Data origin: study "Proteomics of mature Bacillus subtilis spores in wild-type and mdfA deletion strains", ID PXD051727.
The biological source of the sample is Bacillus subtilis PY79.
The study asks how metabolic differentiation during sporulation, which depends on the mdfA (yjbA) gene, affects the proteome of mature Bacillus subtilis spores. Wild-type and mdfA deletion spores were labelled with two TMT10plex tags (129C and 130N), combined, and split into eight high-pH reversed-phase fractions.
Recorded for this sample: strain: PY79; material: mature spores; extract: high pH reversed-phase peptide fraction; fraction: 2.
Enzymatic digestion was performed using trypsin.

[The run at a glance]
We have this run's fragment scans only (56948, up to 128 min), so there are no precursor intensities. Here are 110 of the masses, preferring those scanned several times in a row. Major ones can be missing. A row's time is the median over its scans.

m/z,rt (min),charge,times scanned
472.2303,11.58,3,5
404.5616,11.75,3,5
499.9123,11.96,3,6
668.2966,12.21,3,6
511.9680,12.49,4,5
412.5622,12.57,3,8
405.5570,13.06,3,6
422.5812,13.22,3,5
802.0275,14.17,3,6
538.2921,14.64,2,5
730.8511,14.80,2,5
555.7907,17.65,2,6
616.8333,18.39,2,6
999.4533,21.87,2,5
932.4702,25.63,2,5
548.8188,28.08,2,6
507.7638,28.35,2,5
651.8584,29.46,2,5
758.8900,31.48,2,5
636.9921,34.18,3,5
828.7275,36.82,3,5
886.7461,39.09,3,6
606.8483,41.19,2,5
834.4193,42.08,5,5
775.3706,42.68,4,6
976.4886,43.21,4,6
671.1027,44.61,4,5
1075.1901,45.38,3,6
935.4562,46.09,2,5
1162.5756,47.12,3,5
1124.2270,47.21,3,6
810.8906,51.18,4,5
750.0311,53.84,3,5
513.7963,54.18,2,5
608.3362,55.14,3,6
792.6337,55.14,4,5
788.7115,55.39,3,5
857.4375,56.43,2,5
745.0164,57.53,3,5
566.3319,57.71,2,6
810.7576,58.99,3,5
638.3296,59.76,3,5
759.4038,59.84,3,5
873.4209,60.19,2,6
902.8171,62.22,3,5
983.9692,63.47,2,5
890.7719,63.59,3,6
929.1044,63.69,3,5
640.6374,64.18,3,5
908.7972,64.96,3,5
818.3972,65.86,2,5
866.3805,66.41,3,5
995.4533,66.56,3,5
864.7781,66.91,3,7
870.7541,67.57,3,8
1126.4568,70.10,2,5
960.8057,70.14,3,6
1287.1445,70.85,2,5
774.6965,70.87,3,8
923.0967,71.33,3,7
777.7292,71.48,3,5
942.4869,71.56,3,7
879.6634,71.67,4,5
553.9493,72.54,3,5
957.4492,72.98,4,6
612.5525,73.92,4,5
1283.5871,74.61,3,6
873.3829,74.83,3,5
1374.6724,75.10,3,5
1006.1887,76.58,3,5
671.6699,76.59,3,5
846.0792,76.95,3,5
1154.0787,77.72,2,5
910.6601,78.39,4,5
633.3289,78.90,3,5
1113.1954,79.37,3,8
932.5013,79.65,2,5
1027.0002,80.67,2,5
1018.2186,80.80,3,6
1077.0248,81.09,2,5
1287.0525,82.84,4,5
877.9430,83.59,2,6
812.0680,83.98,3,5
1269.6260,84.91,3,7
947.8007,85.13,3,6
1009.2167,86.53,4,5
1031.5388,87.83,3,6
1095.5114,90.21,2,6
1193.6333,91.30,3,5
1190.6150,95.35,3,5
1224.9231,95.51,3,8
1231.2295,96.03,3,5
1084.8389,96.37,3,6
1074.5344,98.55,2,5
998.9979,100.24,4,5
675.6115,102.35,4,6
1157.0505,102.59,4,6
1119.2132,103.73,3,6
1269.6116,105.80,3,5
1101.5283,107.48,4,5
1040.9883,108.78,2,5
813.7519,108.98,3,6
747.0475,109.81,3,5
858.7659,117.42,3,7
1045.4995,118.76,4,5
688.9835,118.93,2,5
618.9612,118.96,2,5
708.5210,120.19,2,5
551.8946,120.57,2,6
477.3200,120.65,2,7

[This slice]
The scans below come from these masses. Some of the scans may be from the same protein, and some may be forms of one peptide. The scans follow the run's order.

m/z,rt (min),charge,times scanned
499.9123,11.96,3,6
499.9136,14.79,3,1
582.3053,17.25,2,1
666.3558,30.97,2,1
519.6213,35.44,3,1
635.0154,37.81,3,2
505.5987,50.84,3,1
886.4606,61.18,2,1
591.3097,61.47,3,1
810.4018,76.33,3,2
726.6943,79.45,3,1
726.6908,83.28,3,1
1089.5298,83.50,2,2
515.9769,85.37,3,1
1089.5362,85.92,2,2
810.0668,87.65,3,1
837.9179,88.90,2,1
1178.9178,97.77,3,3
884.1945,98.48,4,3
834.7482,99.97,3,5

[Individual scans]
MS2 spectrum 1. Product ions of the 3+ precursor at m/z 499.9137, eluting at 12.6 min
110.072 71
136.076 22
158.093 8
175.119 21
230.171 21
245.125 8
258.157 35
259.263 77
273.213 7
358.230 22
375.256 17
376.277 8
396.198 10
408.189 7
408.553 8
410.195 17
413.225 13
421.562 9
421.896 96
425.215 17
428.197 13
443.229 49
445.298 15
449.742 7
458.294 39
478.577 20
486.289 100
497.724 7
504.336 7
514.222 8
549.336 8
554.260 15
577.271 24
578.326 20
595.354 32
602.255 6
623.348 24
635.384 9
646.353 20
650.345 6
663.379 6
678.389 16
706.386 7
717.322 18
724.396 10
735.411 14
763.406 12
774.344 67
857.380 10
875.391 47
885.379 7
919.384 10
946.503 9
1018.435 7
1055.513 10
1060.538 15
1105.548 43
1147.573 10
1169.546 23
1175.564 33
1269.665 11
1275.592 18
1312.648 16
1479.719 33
Fragment matches:
  110.07 imm(H)
  136.08 imm(Y)
  158.09 y1-NH3
  175.12 y1
  230.17 intact tag
  245.13 y2-NH3
  273.21 a1
  358.23 b2
  408.19 y3-NH3
  425.22 y3
  458.29 a3
  486.29 b3
  497.72 y8-H2O 2+
  554.26 y4
  595.35 a4
  623.35 b4
  706.39 b5-H2O
  717.32 y5
  724.40 b5
  763.41 b6-H2O
  774.34 y6
  857.38 y7-H2O
  875.39 y7
  1055.51 b8-H2O
Best match: [TMT6plex]-AGQHTGYEYSR
Est. probability: 99%

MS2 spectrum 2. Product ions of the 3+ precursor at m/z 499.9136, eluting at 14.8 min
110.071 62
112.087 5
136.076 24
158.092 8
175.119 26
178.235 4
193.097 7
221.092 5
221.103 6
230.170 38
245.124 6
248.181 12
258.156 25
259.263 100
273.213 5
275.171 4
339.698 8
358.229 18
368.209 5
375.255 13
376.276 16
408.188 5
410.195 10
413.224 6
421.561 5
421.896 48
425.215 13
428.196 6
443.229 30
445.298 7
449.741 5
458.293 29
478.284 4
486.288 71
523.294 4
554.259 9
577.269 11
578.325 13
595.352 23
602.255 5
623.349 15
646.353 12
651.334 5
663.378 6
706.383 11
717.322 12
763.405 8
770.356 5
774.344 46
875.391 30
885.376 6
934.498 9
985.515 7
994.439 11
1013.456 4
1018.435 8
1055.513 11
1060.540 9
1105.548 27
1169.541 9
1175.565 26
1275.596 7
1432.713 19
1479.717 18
The same precursor as scan 1, but 2 min later. The peaks in common include scan 1's b3, b4, y1, y3, y4, y5, y6 and y7.
Fragment matches:
  110.07 imm(H)
  112.09 imm(R-NH3)
  136.08 imm(Y)
  158.09 y1-NH3
  175.12 y1
  193.10 int. GY-CO
  221.09 int. GY
  230.17 intact tag
  245.12 y2-NH3
  273.21 a1
  358.23 b2
  408.19 y3-NH3
  425.22 y3
  458.29 a3
  486.29 b3
  554.26 y4
  595.35 a4
  623.35 b4
  706.38 b5-H2O
  717.32 y5
  763.41 b6-H2O
  774.34 y6
  875.39 y7
  994.44 y8-H2O
  1055.51 b8-H2O
Best match: [TMT6plex]-AGQHTGYEYSR
Est. probability: 99%

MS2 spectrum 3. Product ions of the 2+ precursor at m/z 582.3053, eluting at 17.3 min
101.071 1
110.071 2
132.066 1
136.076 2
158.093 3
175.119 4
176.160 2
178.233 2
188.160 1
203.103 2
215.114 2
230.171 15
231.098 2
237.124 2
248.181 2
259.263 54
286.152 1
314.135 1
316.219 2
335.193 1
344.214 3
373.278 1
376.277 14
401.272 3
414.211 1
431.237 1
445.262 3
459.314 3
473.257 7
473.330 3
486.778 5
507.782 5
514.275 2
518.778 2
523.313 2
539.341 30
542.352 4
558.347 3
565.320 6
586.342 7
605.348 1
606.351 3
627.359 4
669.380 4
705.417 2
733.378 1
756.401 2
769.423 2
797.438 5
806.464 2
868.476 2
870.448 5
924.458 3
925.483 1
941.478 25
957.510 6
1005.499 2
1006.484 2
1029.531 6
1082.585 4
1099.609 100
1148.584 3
Fragment matches:
  101.07 imm(Q)
  158.09 y1-NH3
  175.12 y1
  215.11 y2-NH3
  230.17 intact tag
  286.15 y3-NH3
  316.22 a1
  344.21 b1
  414.21 y4-NH3
  431.24 y4
  445.26 a2
  473.26 b2
  514.28 y5-CH4SO
  558.35 a3
  586.34 b3
  627.36 y6-CH4SO
  669.38 b4-CH4SO
  733.38 b4
  756.40 y7-CH4SO
  797.44 b5-CH4SO
  868.48 b6-CH4SO
Best match: [TMT6plex]-NELM[Oxidation]QAGR
Est. probability: 90%

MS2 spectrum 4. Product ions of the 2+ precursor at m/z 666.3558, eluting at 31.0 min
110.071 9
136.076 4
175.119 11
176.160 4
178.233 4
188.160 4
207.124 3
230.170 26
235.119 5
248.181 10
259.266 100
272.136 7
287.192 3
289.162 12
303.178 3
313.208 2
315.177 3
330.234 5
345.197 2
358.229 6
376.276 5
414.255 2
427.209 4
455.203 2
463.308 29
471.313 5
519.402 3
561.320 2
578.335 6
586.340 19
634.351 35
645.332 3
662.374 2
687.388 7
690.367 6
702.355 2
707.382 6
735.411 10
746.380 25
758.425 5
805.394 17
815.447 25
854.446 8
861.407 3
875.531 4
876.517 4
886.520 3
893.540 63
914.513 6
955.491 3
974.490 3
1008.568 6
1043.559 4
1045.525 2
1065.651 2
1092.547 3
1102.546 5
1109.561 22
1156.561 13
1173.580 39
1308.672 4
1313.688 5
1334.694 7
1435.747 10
Fragment matches:
  175.12 y1
  230.17 intact tag
  272.14 y2-NH3
  287.19 b1
  289.16 y2
  330.23 a2
  358.23 b2
  471.31 b3
  586.34 b4
  645.33 y6
  687.39 b5
  746.38 y7
  758.43 b6
  815.45 b7
  861.41 y8
  886.52 a8
  914.51 b8
  974.49 y9
  1043.56 b9
  1045.53 y10
Best match: [TMT6plex]-GALDTAGVENR
Est. probability: 90%

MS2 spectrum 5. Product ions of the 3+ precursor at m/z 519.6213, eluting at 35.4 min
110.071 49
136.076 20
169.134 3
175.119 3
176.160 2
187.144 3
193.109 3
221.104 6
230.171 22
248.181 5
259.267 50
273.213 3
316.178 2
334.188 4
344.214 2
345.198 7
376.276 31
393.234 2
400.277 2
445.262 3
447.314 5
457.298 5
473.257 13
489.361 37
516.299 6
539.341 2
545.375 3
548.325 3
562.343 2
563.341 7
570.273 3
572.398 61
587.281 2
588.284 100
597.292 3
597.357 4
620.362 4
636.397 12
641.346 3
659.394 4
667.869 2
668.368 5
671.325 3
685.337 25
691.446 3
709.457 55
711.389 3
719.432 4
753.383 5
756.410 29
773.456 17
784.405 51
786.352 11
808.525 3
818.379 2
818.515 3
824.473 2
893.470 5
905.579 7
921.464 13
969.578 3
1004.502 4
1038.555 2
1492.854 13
Fragment matches:
  110.07 imm(H)
  230.17 intact tag
  334.19 int. PVH
  345.20 b1
  376.28 y1
  445.26 a2
  473.26 b2
  489.36 y2
  570.27 b3-H2O
  572.40 y3-CH4SO
  588.28 b3
  636.40 y3
  685.34 b4
  709.46 y4-CH4SO
  756.41 a5
  773.46 y4
  784.41 b5
  808.53 y5-CH4SO
  893.47 a6
  905.58 y6-CH4SO
  921.46 b6
  969.58 y6
  1004.50 b7-CH4SO
Best match: [TMT6plex]-DQDPVHM[Oxidation]LK[TMT6plex]
Est. probability: 99%

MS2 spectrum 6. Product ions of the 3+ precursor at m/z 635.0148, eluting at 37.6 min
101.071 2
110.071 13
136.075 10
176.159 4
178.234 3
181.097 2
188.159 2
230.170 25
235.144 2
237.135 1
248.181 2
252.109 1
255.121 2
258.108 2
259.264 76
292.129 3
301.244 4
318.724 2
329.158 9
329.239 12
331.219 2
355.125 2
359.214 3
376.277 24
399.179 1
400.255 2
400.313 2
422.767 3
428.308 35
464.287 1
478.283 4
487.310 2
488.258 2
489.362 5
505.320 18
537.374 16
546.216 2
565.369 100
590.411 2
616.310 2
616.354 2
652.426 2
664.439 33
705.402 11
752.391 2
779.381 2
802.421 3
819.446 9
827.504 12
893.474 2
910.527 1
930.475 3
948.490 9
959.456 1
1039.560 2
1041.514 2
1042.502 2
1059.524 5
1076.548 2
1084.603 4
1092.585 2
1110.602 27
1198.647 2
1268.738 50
Fragment matches:
  101.07 imm(Q)
  110.07 imm(H)
  136.08 imm(Y)
  230.17 intact tag
  237.14 int. VH
  258.11 int. QE
  292.13 int. YQ
  301.24 a1
  329.24 b1
  376.28 y1
  400.31 a2
  428.31 b2
  478.28 b6 2+
  487.31 y2-H2O
  505.32 y2
  537.37 a3
  565.37 b3
  616.35 y3-H2O
  664.44 b4
  705.40 y4
  802.42 y5-NH3
  819.45 y5
  827.50 b5
  930.48 y6-H2O
  948.49 y6
  1059.52 y7-NH3
  1076.55 y7
  1084.60 b7
  1198.65 b8
Best match: [TMT6plex]-VVHVYQENAEEK[TMT6plex]
Est. probability: 99%

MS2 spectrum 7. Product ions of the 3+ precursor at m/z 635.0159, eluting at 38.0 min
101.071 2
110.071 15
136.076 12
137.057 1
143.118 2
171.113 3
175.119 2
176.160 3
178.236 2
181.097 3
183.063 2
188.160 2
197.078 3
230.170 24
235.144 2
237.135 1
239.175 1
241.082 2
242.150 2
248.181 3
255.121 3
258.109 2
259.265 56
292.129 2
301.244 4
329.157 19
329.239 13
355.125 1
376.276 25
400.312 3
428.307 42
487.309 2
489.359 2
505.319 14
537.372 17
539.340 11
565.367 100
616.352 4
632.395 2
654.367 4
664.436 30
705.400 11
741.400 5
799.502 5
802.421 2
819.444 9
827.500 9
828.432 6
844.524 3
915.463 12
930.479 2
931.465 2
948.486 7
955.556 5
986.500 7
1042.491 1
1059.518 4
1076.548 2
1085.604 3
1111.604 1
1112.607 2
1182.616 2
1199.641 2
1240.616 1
The same precursor as scan 6 and at about the same time. The peaks in common include scan 6's b4, b5, y1, y2, y4, y5, y6 and y7.
Fragment matches:
  101.07 imm(Q)
  110.07 imm(H)
  136.08 imm(Y)
  230.17 intact tag
  237.14 int. VH
  258.11 int. QE
  292.13 int. YQ
  301.24 a1
  329.24 b1
  376.28 y1
  400.31 a2
  428.31 b2
  487.31 y2-H2O
  505.32 y2
  537.37 a3
  565.37 b3
  616.35 y3-H2O
  664.44 b4
  705.40 y4
  799.50 a5
  802.42 y5-NH3
  819.44 y5
  827.50 b5
  930.48 y6-H2O
  931.47 y6-NH3
  948.49 y6
  955.56 b6
  1059.52 y7-NH3
  1076.55 y7
Best match: [TMT6plex]-VVHVYQENAEEK[TMT6plex]
Est. probability: 99%

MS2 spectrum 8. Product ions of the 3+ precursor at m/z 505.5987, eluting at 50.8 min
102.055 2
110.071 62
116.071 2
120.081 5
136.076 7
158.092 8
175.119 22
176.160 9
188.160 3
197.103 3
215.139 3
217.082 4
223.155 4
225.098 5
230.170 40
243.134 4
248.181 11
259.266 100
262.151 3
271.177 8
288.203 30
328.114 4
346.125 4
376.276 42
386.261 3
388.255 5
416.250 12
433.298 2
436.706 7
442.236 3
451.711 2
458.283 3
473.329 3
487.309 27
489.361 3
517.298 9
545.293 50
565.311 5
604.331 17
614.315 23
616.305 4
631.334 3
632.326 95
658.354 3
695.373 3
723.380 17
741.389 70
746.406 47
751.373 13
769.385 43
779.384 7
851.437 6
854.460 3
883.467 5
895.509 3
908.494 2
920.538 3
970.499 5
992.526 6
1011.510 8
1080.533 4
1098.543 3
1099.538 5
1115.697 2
Fragment matches:
  102.06 imm(E)
  110.07 imm(H)
  158.09 y1-NH3
  175.12 y1
  197.10 int. SH-CO
  215.14 int. IE-CO
  217.08 int. ES
  225.10 int. SH
  230.17 intact tag
  243.13 int. IE
  271.18 y2-NH3
  288.20 y2
  328.11 int. ESE-H2O
  346.13 int. ESE
  388.26 a1
  416.25 b1
  442.24 y7 2+
  517.30 a2
  545.29 b2
  604.33 a3
  614.32 b3-H2O
  632.33 b3
  741.39 a4
  746.41 y6
  751.37 b4-H2O
  769.39 b4
  883.47 y7
  970.50 y8
  1011.51 b6
  1080.53 b7-H2O
  1098.54 b7
  1099.54 y9
Best match: [TMT6plex]-WESHIESELR
Est. probability: 99%

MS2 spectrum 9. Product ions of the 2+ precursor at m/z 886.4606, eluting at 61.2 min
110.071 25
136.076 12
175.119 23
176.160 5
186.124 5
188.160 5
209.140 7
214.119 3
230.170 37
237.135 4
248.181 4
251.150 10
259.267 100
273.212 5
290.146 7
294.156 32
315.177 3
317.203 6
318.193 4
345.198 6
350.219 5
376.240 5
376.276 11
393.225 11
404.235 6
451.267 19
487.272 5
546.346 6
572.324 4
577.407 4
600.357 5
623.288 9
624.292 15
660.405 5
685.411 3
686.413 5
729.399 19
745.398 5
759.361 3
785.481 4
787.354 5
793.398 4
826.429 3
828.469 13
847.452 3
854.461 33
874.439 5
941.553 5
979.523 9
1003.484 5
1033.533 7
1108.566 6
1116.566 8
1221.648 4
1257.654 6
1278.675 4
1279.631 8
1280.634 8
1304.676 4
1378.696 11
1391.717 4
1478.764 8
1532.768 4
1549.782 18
Fragment matches:
  136.08 imm(Y)
  175.12 y1
  230.17 intact tag
  317.20 b1
  376.24 a2
  404.24 b2
  451.27 y3
  487.27 b3-CH4SO
  600.36 b4-CH4SO
  729.40 b5-CH4SO
  793.40 b5
  828.47 b6-CH4SO
  854.46 prec-CH4SO 2+
  941.55 b7-CH4SO
  979.52 y8
  1108.57 y9
  1221.65 y10
  1257.65 b10-CH4SO
  1391.72 y12-CH4SO
Best match: [TMT6plex]-SSM[Oxidation]IEVLNSDYIR
Est. probability: 99%

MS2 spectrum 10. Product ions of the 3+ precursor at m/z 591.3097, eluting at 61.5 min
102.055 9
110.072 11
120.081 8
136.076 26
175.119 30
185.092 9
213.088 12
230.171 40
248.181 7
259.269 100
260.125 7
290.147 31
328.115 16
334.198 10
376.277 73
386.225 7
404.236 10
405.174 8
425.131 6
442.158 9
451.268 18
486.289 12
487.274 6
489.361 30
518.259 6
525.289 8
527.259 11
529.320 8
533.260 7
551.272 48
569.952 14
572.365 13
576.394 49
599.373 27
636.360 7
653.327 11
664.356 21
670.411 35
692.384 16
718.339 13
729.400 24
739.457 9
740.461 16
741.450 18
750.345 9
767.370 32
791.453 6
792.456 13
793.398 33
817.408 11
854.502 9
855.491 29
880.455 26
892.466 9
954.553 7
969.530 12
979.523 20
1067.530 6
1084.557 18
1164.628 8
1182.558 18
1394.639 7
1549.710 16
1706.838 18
The same neutral mass as scan 9, at another charge and at about the same time. The peaks in common include scan 9's b2, b5, y1, y3 and y8.
Fragment matches:
  102.06 imm(E)
  136.08 imm(Y)
  175.12 y1
  230.17 intact tag
  386.23 b2-H2O
  404.24 b2
  451.27 y3
  487.27 b3-CH4SO
  533.26 b3-H2O
  551.27 b3
  636.36 a4
  653.33 y5
  664.36 b4
  729.40 b5-CH4SO
  750.35 y6-NH3
  767.37 y6
  793.40 b5
  880.46 y7
  892.47 b6
  979.52 y8
Best match: [TMT6plex]-SSM[Oxidation]IEVLNSDYIR
Est. probability: 99%

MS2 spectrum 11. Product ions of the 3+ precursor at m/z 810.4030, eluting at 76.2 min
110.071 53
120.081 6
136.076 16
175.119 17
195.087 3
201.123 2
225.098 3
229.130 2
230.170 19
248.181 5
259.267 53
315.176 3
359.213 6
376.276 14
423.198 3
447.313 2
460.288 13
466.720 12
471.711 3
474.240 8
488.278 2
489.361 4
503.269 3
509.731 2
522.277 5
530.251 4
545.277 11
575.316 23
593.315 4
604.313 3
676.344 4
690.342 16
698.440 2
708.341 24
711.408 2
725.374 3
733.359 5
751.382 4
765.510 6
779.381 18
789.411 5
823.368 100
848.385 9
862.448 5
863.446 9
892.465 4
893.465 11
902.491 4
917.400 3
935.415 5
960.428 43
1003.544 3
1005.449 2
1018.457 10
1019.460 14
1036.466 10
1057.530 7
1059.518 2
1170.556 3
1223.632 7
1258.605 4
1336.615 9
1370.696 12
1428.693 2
Fragment matches:
  110.07 imm(H)
  120.08 imm(F)
  136.08 imm(Y)
  175.12 y1
  229.13 y2-NH3
  230.17 intact tag
  359.21 b1
  460.29 y4
  471.71 b6-H2O 2+
  474.24 b2
  530.25 b7 2+
  545.28 b3
  575.32 y5
  690.34 y6
  708.34 b4
  789.41 y7
  823.37 b5
  902.49 y8
  960.43 b6
  1003.54 y9
  1223.63 y11
  1370.70 y12
Best match: [TMT6plex]-EDAYDHVFGYTIVN[Deamidated]DITAR
Est. probability: 99%

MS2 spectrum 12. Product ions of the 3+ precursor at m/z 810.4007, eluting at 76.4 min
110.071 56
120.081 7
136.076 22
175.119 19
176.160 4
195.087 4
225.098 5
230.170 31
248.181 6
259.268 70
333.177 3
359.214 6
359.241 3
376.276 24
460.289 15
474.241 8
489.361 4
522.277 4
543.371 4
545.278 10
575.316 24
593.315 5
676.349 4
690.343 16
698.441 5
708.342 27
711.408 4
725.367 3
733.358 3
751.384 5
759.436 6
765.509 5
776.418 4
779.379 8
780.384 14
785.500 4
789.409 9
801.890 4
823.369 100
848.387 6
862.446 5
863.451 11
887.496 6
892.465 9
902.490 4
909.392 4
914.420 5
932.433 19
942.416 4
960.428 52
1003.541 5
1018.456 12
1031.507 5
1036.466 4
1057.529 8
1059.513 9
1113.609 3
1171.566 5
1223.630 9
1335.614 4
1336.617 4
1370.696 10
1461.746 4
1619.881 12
The same precursor as scan 11 and at about the same time. Shared peaks include that scan's y4, y5, y6, y7, y8, y9, y11 and y12.
Fragment matches:
  110.07 imm(H)
  120.08 imm(F)
  136.08 imm(Y)
  175.12 y1
  230.17 intact tag
  359.21 b1
  460.29 y4
  474.24 b2
  545.28 b3
  575.32 y5
  690.34 y6
  708.34 b4
  789.41 y7
  823.37 b5
  902.49 y8
  932.43 a6
  942.42 b6-H2O
  960.43 b6
  1003.54 y9
  1223.63 y11
  1370.70 y12
Best match: [TMT6plex]-EDAYDHVFGYTIVN[Deamidated]DITAR
Est. probability: 99%

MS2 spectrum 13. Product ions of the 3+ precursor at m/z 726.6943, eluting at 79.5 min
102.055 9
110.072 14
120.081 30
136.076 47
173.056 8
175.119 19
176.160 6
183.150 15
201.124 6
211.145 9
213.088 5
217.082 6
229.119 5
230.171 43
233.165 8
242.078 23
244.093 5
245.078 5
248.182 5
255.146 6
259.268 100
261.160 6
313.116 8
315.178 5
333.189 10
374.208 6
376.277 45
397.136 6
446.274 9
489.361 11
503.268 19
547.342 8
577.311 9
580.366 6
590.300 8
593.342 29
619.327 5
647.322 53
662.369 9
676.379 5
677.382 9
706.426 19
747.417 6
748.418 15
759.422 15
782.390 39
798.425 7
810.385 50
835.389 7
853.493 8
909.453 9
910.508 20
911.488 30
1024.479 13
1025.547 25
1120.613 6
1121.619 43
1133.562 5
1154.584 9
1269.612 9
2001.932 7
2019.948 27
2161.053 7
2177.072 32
Fragment matches:
  102.06 imm(E)
  120.08 imm(F)
  136.08 imm(Y)
  175.12 y1
  230.17 intact tag
  315.18 y3-H2O
  333.19 y3
  446.27 y4
  503.27 b3
  590.30 b4
  593.34 y5
  619.33 a5
  647.32 b5
  706.43 y6
  782.39 a6
  810.39 b6
  853.49 y7
  909.45 b7
  910.51 y8
  1024.48 b8
  1025.55 y9
  1154.58 y10
  1269.61 y11
Best match: [TMT6plex]-TGDSGYVDEDGFIFITGR
Est. probability: 90%

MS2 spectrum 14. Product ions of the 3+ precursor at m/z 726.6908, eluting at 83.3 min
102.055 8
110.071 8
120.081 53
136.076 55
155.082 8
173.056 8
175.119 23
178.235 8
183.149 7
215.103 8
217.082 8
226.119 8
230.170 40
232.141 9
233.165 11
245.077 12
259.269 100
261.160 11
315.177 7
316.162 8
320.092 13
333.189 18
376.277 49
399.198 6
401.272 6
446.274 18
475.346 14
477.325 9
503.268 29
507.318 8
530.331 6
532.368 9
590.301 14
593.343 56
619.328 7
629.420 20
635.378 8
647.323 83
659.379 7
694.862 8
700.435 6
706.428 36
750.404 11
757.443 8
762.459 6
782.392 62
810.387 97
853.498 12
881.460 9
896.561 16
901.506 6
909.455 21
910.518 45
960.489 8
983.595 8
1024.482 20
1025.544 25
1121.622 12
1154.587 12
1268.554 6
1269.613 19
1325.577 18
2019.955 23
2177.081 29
The same precursor as scan 13, but 4 min later. Shared peaks include that scan's y4, y5, y6, y7, y8, y9, y10 and y11.
Fragment matches:
  102.06 imm(E)
  120.08 imm(F)
  136.08 imm(Y)
  173.06 int. GD
  175.12 y1
  215.10 int. VD
  217.08 int. DE-CO
  230.17 intact tag
  232.14 y2
  233.17 int. FI-CO
  245.08 int. DE
  261.16 int. FI
  315.18 y3-H2O
  316.16 y3-NH3
  333.19 y3
  446.27 y4
  503.27 b3
  590.30 b4
  593.34 y5
  619.33 a5
  647.32 b5
  706.43 y6
  782.39 a6
  810.39 b6
  853.50 y7
  881.46 a7
  909.46 b7
  910.52 y8
  1024.48 b8
  1025.54 y9
  1154.59 y10
  1268.55 b10
  1269.61 y11
  1325.58 b11
Best match: [TMT6plex]-TGDSGYVDEDGFIFITGR
Est. probability: 99%

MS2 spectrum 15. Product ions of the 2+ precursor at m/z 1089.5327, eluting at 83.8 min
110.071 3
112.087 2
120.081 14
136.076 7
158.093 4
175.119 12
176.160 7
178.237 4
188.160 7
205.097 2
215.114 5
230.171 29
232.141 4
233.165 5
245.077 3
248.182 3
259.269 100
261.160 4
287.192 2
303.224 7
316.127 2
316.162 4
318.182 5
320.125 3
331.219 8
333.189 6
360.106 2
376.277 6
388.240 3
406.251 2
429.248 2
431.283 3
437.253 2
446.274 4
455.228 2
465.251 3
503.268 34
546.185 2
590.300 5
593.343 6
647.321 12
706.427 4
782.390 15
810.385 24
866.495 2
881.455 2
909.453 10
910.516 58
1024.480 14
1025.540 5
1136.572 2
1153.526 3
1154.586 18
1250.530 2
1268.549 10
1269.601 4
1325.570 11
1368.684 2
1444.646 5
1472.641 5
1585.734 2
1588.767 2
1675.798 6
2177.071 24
Same neutral mass as scan 14, in a different charge state and at about the same time. Shared peaks include scan 14's y2, y3, y4, y5, y6, y8, y9 and y10.
Fragment matches:
  112.09 imm(R-NH3)
  120.08 imm(F)
  136.08 imm(Y)
  158.09 y1-NH3
  175.12 y1
  205.10 int. GF
  215.11 y2-NH3
  230.17 intact tag
  232.14 y2
  233.17 int. FI-CO
  245.08 int. DE
  261.16 int. FI
  303.22 a1
  316.16 y3-NH3
  318.18 int. GFI
  320.13 int. DGF
  331.22 b1
  333.19 y3
  360.11 int. DED
  388.24 b2
  429.25 y4-NH3
  446.27 y4
  465.25 int. GFIF
  503.27 b3
  590.30 b4
  593.34 y5
  647.32 b5
  706.43 y6
  782.39 a6
  810.39 b6
  881.46 a7
  909.45 b7
  910.52 y8
  1024.48 b8
  1025.54 y9
  1136.57 y10-H2O
  1153.53 b9
  1154.59 y10
  1250.53 b10-H2O
  1268.55 b10
  1325.57 b11
  1368.68 y12
  1444.65 a12
  1472.64 b12
  1585.73 b13
  1588.77 y14
  1675.80 y15
Best match: [TMT6plex]-TGDSGYVDEDGFIFITGR
Est. probability: 99%

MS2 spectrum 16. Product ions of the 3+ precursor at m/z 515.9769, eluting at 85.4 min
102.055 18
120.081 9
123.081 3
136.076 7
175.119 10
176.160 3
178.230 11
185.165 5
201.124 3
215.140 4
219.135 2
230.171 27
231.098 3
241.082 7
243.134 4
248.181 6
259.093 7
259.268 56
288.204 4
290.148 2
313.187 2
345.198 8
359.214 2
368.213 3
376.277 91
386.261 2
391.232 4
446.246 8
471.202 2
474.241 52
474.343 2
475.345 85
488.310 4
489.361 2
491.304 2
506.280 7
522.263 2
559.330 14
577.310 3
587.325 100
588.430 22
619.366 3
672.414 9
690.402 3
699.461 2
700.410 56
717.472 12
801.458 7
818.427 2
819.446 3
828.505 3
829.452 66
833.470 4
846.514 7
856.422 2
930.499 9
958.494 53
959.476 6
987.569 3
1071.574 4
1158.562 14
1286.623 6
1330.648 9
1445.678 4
Fragment matches:
  102.06 imm(E)
  215.14 int. EL-CO
  230.17 intact tag
  231.10 int. EE-CO
  241.08 int. EE-H2O
  243.13 int. EL
  259.09 int. EE
  345.20 b1
  376.28 y1
  446.25 a2
  474.24 b2
  475.35 y2
  559.33 a3
  587.33 b3
  588.43 y3
  672.41 a4
  699.46 y4-H2O
  700.41 b4
  717.47 y4
  801.46 a5
  828.51 y5-H2O
  829.45 b5
  846.51 y5
  930.50 a6
  958.49 b6
  1071.57 b7
Best match: [TMT6plex]-DELIEELVK[TMT6plex]
Est. probability: 99%

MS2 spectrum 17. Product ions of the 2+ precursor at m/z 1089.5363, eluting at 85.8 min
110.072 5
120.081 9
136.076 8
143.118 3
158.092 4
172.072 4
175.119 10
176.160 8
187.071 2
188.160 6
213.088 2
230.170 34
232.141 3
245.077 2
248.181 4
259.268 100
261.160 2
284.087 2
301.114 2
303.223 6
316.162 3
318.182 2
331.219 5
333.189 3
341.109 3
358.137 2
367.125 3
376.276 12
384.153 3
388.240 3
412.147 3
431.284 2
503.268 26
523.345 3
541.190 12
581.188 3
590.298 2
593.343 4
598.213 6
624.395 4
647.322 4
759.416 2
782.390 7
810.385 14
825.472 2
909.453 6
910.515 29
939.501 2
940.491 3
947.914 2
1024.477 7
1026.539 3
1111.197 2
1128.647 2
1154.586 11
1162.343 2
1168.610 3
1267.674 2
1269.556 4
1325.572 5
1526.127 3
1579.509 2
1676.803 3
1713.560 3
The same neutral mass as scan 13, at another charge, but 6 min later. Recurring here: scan 13's b6, b7, b8, y1, y3, y5, y8 and y10.
Fragment matches:
  120.08 imm(F)
  136.08 imm(Y)
  158.09 y1-NH3
  175.12 y1
  230.17 intact tag
  232.14 y2
  303.22 a1
  316.16 y3-NH3
  318.18 int. GFI
  331.22 b1
  333.19 y3
  388.24 b2
  503.27 b3
  590.30 b4
  593.34 y5
  647.32 b5
  782.39 a6
  810.39 b6
  909.45 b7
  910.52 y8
  1024.48 b8
  1154.59 y10
  1325.57 b11
Best match: [TMT6plex]-TGDSGYVDEDGFIFITGR
Est. probability: 99%

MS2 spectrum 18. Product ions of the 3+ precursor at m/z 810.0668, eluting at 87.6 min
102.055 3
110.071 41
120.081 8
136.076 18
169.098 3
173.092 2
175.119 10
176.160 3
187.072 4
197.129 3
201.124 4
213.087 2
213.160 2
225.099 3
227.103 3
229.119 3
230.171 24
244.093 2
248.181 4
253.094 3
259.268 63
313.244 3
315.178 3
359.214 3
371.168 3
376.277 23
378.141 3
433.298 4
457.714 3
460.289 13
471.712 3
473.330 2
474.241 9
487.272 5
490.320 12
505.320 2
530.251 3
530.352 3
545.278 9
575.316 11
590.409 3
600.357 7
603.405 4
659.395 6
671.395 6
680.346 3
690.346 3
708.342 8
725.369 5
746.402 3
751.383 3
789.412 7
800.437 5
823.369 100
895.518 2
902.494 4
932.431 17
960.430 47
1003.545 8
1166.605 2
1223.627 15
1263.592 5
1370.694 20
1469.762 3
Against scan 12, this peptide measures about 1.00 Da lighter. The peaks in common include scan 12's b2, b3, b4, b5, b6, y1, y4 and y5.
Fragment matches:
  102.06 imm(E)
  110.07 imm(H)
  120.08 imm(F)
  136.08 imm(Y)
  173.09 int. TA
  175.12 y1
  187.07 int. DA
  201.12 int. DI-CO
  213.16 int. IV
  225.10 int. DH-CO
  229.12 int. DI
  230.17 intact tag
  253.09 int. DH
  359.21 b1
  460.29 y4
  471.71 b6-H2O 2+
  474.24 b2
  530.25 b7 2+
  545.28 b3
  575.32 y5
  680.35 a4
  708.34 b4
  823.37 b5
  932.43 a6
  960.43 b6
  1263.59 b9
Best match: [TMT6plex]-EDAYDHVFGYTIVNDITAR
Est. probability: 90%

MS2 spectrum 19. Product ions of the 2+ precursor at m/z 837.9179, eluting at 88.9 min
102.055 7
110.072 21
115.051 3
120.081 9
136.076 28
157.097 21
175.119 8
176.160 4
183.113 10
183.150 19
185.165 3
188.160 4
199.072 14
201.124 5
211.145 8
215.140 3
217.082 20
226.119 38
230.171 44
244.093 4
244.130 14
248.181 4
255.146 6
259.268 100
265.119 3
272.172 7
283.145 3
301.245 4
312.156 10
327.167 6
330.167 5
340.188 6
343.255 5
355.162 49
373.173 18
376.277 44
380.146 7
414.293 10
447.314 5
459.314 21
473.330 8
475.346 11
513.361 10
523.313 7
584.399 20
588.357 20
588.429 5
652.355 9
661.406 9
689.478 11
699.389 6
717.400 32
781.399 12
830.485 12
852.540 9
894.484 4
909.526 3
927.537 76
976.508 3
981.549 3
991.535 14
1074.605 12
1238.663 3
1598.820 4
Fragment matches: -
Best match: not identified

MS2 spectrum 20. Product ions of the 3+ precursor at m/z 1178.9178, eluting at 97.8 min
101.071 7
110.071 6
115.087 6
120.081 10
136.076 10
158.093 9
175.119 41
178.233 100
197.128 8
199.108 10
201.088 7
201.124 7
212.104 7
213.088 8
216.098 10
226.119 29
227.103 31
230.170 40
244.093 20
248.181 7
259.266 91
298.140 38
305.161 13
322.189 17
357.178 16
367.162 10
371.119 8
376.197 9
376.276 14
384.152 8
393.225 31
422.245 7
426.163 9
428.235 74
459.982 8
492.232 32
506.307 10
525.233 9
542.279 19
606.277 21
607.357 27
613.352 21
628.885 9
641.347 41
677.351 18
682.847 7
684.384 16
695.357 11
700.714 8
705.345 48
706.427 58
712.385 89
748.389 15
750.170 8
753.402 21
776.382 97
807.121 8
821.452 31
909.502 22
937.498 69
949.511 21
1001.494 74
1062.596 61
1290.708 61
Fragment matches:
  101.07 imm(Q)
  120.08 imm(F)
  158.09 y1-NH3
  175.12 y1
  199.11 int. PE-CO
  201.09 int. EA
  201.12 int. VT
  216.10 int. SQ
  226.12 int. PQ
  227.10 int. PE
  230.17 intact tag
  244.09 int. DQ
  298.14 int. PEA
  305.16 y2-NH3
  322.19 y2
  357.18 int. DQI
  376.20 y3-NH3
  393.23 y3
  428.24 b2-CH4SO
  492.23 b2
  506.31 y4
  542.28 b3-CH4SO
  606.28 b3
  607.36 y5
  641.35 b4-CH4SO
  677.35 a4
  705.35 b4
  706.43 y6
  712.39 b5-CH4SO
  748.39 a5
  776.38 b5
  821.45 y7
  937.50 b7-CH4SO
  949.51 y8
  1001.49 b7
  1062.60 y9
  1290.71 y11
Best match: [TMT6plex]-M[Oxidation]N[Deamidated]NVAPQPEASQTESGDQILDLQDVTLAFR selected as M+1
Est. probability: 90%

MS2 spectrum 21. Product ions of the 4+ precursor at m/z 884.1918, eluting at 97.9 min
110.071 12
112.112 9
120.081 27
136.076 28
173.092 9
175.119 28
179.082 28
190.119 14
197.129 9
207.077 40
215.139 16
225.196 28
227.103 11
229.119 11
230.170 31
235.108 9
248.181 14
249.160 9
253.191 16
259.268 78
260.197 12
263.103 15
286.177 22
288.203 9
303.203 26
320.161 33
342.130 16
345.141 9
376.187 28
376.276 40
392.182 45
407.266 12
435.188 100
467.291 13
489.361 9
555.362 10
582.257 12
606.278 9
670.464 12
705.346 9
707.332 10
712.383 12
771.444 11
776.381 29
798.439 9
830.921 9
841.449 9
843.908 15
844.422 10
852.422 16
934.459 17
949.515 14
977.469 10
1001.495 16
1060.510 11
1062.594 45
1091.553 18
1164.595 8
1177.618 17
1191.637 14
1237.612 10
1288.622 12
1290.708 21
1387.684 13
Fragment matches:
  120.08 imm(F)
  175.12 y1
  230.17 intact tag
  606.28 b3
  705.35 b4
  712.38 b5-CH4SO
  776.38 b5
  949.52 y8
  1001.50 b7
  1062.59 y9
  1177.62 y10
  1290.71 y11
Best match: [TMT6plex]-M[Oxidation]N[Deamidated]NVAPQPEASQTESGDQILDLQDVTLAFR
Est. probability: 50%
Not ruled out: [TMT6plex]-M[Oxidation]NN[Deamidated]VAPQPEASQTESGDQILDLQDVTLAFR (40%)

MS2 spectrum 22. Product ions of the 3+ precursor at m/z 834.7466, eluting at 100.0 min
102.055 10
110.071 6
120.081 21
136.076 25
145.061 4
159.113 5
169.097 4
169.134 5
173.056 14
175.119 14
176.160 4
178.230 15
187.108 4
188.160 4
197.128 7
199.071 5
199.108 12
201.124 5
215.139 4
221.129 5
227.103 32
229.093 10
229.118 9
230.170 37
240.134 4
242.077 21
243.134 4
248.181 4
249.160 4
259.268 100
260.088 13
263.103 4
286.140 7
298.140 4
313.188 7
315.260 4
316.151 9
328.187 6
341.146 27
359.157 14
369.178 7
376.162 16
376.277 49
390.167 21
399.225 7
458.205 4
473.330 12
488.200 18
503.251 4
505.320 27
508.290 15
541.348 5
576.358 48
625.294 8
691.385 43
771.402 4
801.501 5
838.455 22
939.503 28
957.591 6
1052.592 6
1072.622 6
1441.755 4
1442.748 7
Fragment matches: -
Best match: no peptide assigned

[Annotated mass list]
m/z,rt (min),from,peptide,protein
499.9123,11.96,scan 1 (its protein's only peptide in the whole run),[TMT6plex]-AGQHTGYEYSR,mccB (rests on one peptide)
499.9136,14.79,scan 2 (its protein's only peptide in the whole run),[TMT6plex]-AGQHTGYEYSR,mccB (rests on one peptide)
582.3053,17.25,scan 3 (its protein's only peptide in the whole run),[TMT6plex]-NELM[Oxidation]QAGR,glnR (rests on one peptide)
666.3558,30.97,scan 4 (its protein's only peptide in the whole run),[TMT6plex]-GALDTAGVENR,rpsL (rests on one peptide)
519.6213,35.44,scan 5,[TMT6plex]-DQDPVHM[Oxidation]LK[TMT6plex],ydaB
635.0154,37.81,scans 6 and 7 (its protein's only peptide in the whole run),[TMT6plex]-VVHVYQENAEEK[TMT6plex],cpaA (rests on one peptide)
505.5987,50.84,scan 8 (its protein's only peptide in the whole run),[TMT6plex]-WESHIESELR,ecsB (rests on one peptide)
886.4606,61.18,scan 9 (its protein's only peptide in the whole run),[TMT6plex]-SSM[Oxidation]IEVLNSDYIR,oppB (rests on one peptide)
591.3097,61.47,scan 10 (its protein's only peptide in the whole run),[TMT6plex]-SSM[Oxidation]IEVLNSDYIR,oppB (rests on one peptide)
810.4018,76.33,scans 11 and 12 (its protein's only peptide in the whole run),[TMT6plex]-EDAYDHVFGYTIVN[Deamidated]DITAR,yisK (rests on one peptide)
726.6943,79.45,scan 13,[TMT6plex]-TGDSGYVDEDGFIFITGR,ydaB
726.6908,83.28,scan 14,[TMT6plex]-TGDSGYVDEDGFIFITGR,ydaB
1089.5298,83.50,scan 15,[TMT6plex]-TGDSGYVDEDGFIFITGR,ydaB
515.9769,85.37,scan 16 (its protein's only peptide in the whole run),[TMT6plex]-DELIEELVK[TMT6plex],yrzL (rests on one peptide)
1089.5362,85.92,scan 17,[TMT6plex]-TGDSGYVDEDGFIFITGR,ydaB
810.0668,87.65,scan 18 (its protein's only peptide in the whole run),[TMT6plex]-EDAYDHVFGYTIVNDITAR,yisK (rests on one peptide)
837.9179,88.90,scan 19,unassigned,-
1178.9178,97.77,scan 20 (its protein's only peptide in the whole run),[TMT6plex]-M[Oxidation]N[Deamidated]NVAPQPEASQTESGDQILDLQDVTLAFR selected as M+1,cydD (rests on one peptide)
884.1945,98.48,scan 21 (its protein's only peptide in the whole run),[TMT6plex]-M[Oxidation]N[Deamidated]NVAPQPEASQTESGDQILDLQDVTLAFR (site uncertain),cydD (rests on one peptide)
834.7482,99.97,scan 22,unassigned,-

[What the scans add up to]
- Scans 5, 13, 14, 15 and 17: 2 peptides of Putative acyl--CoA ligase YdaB (ydaB, P96575). These scans cover residues 232-240 and 383-400 of its 503 residues.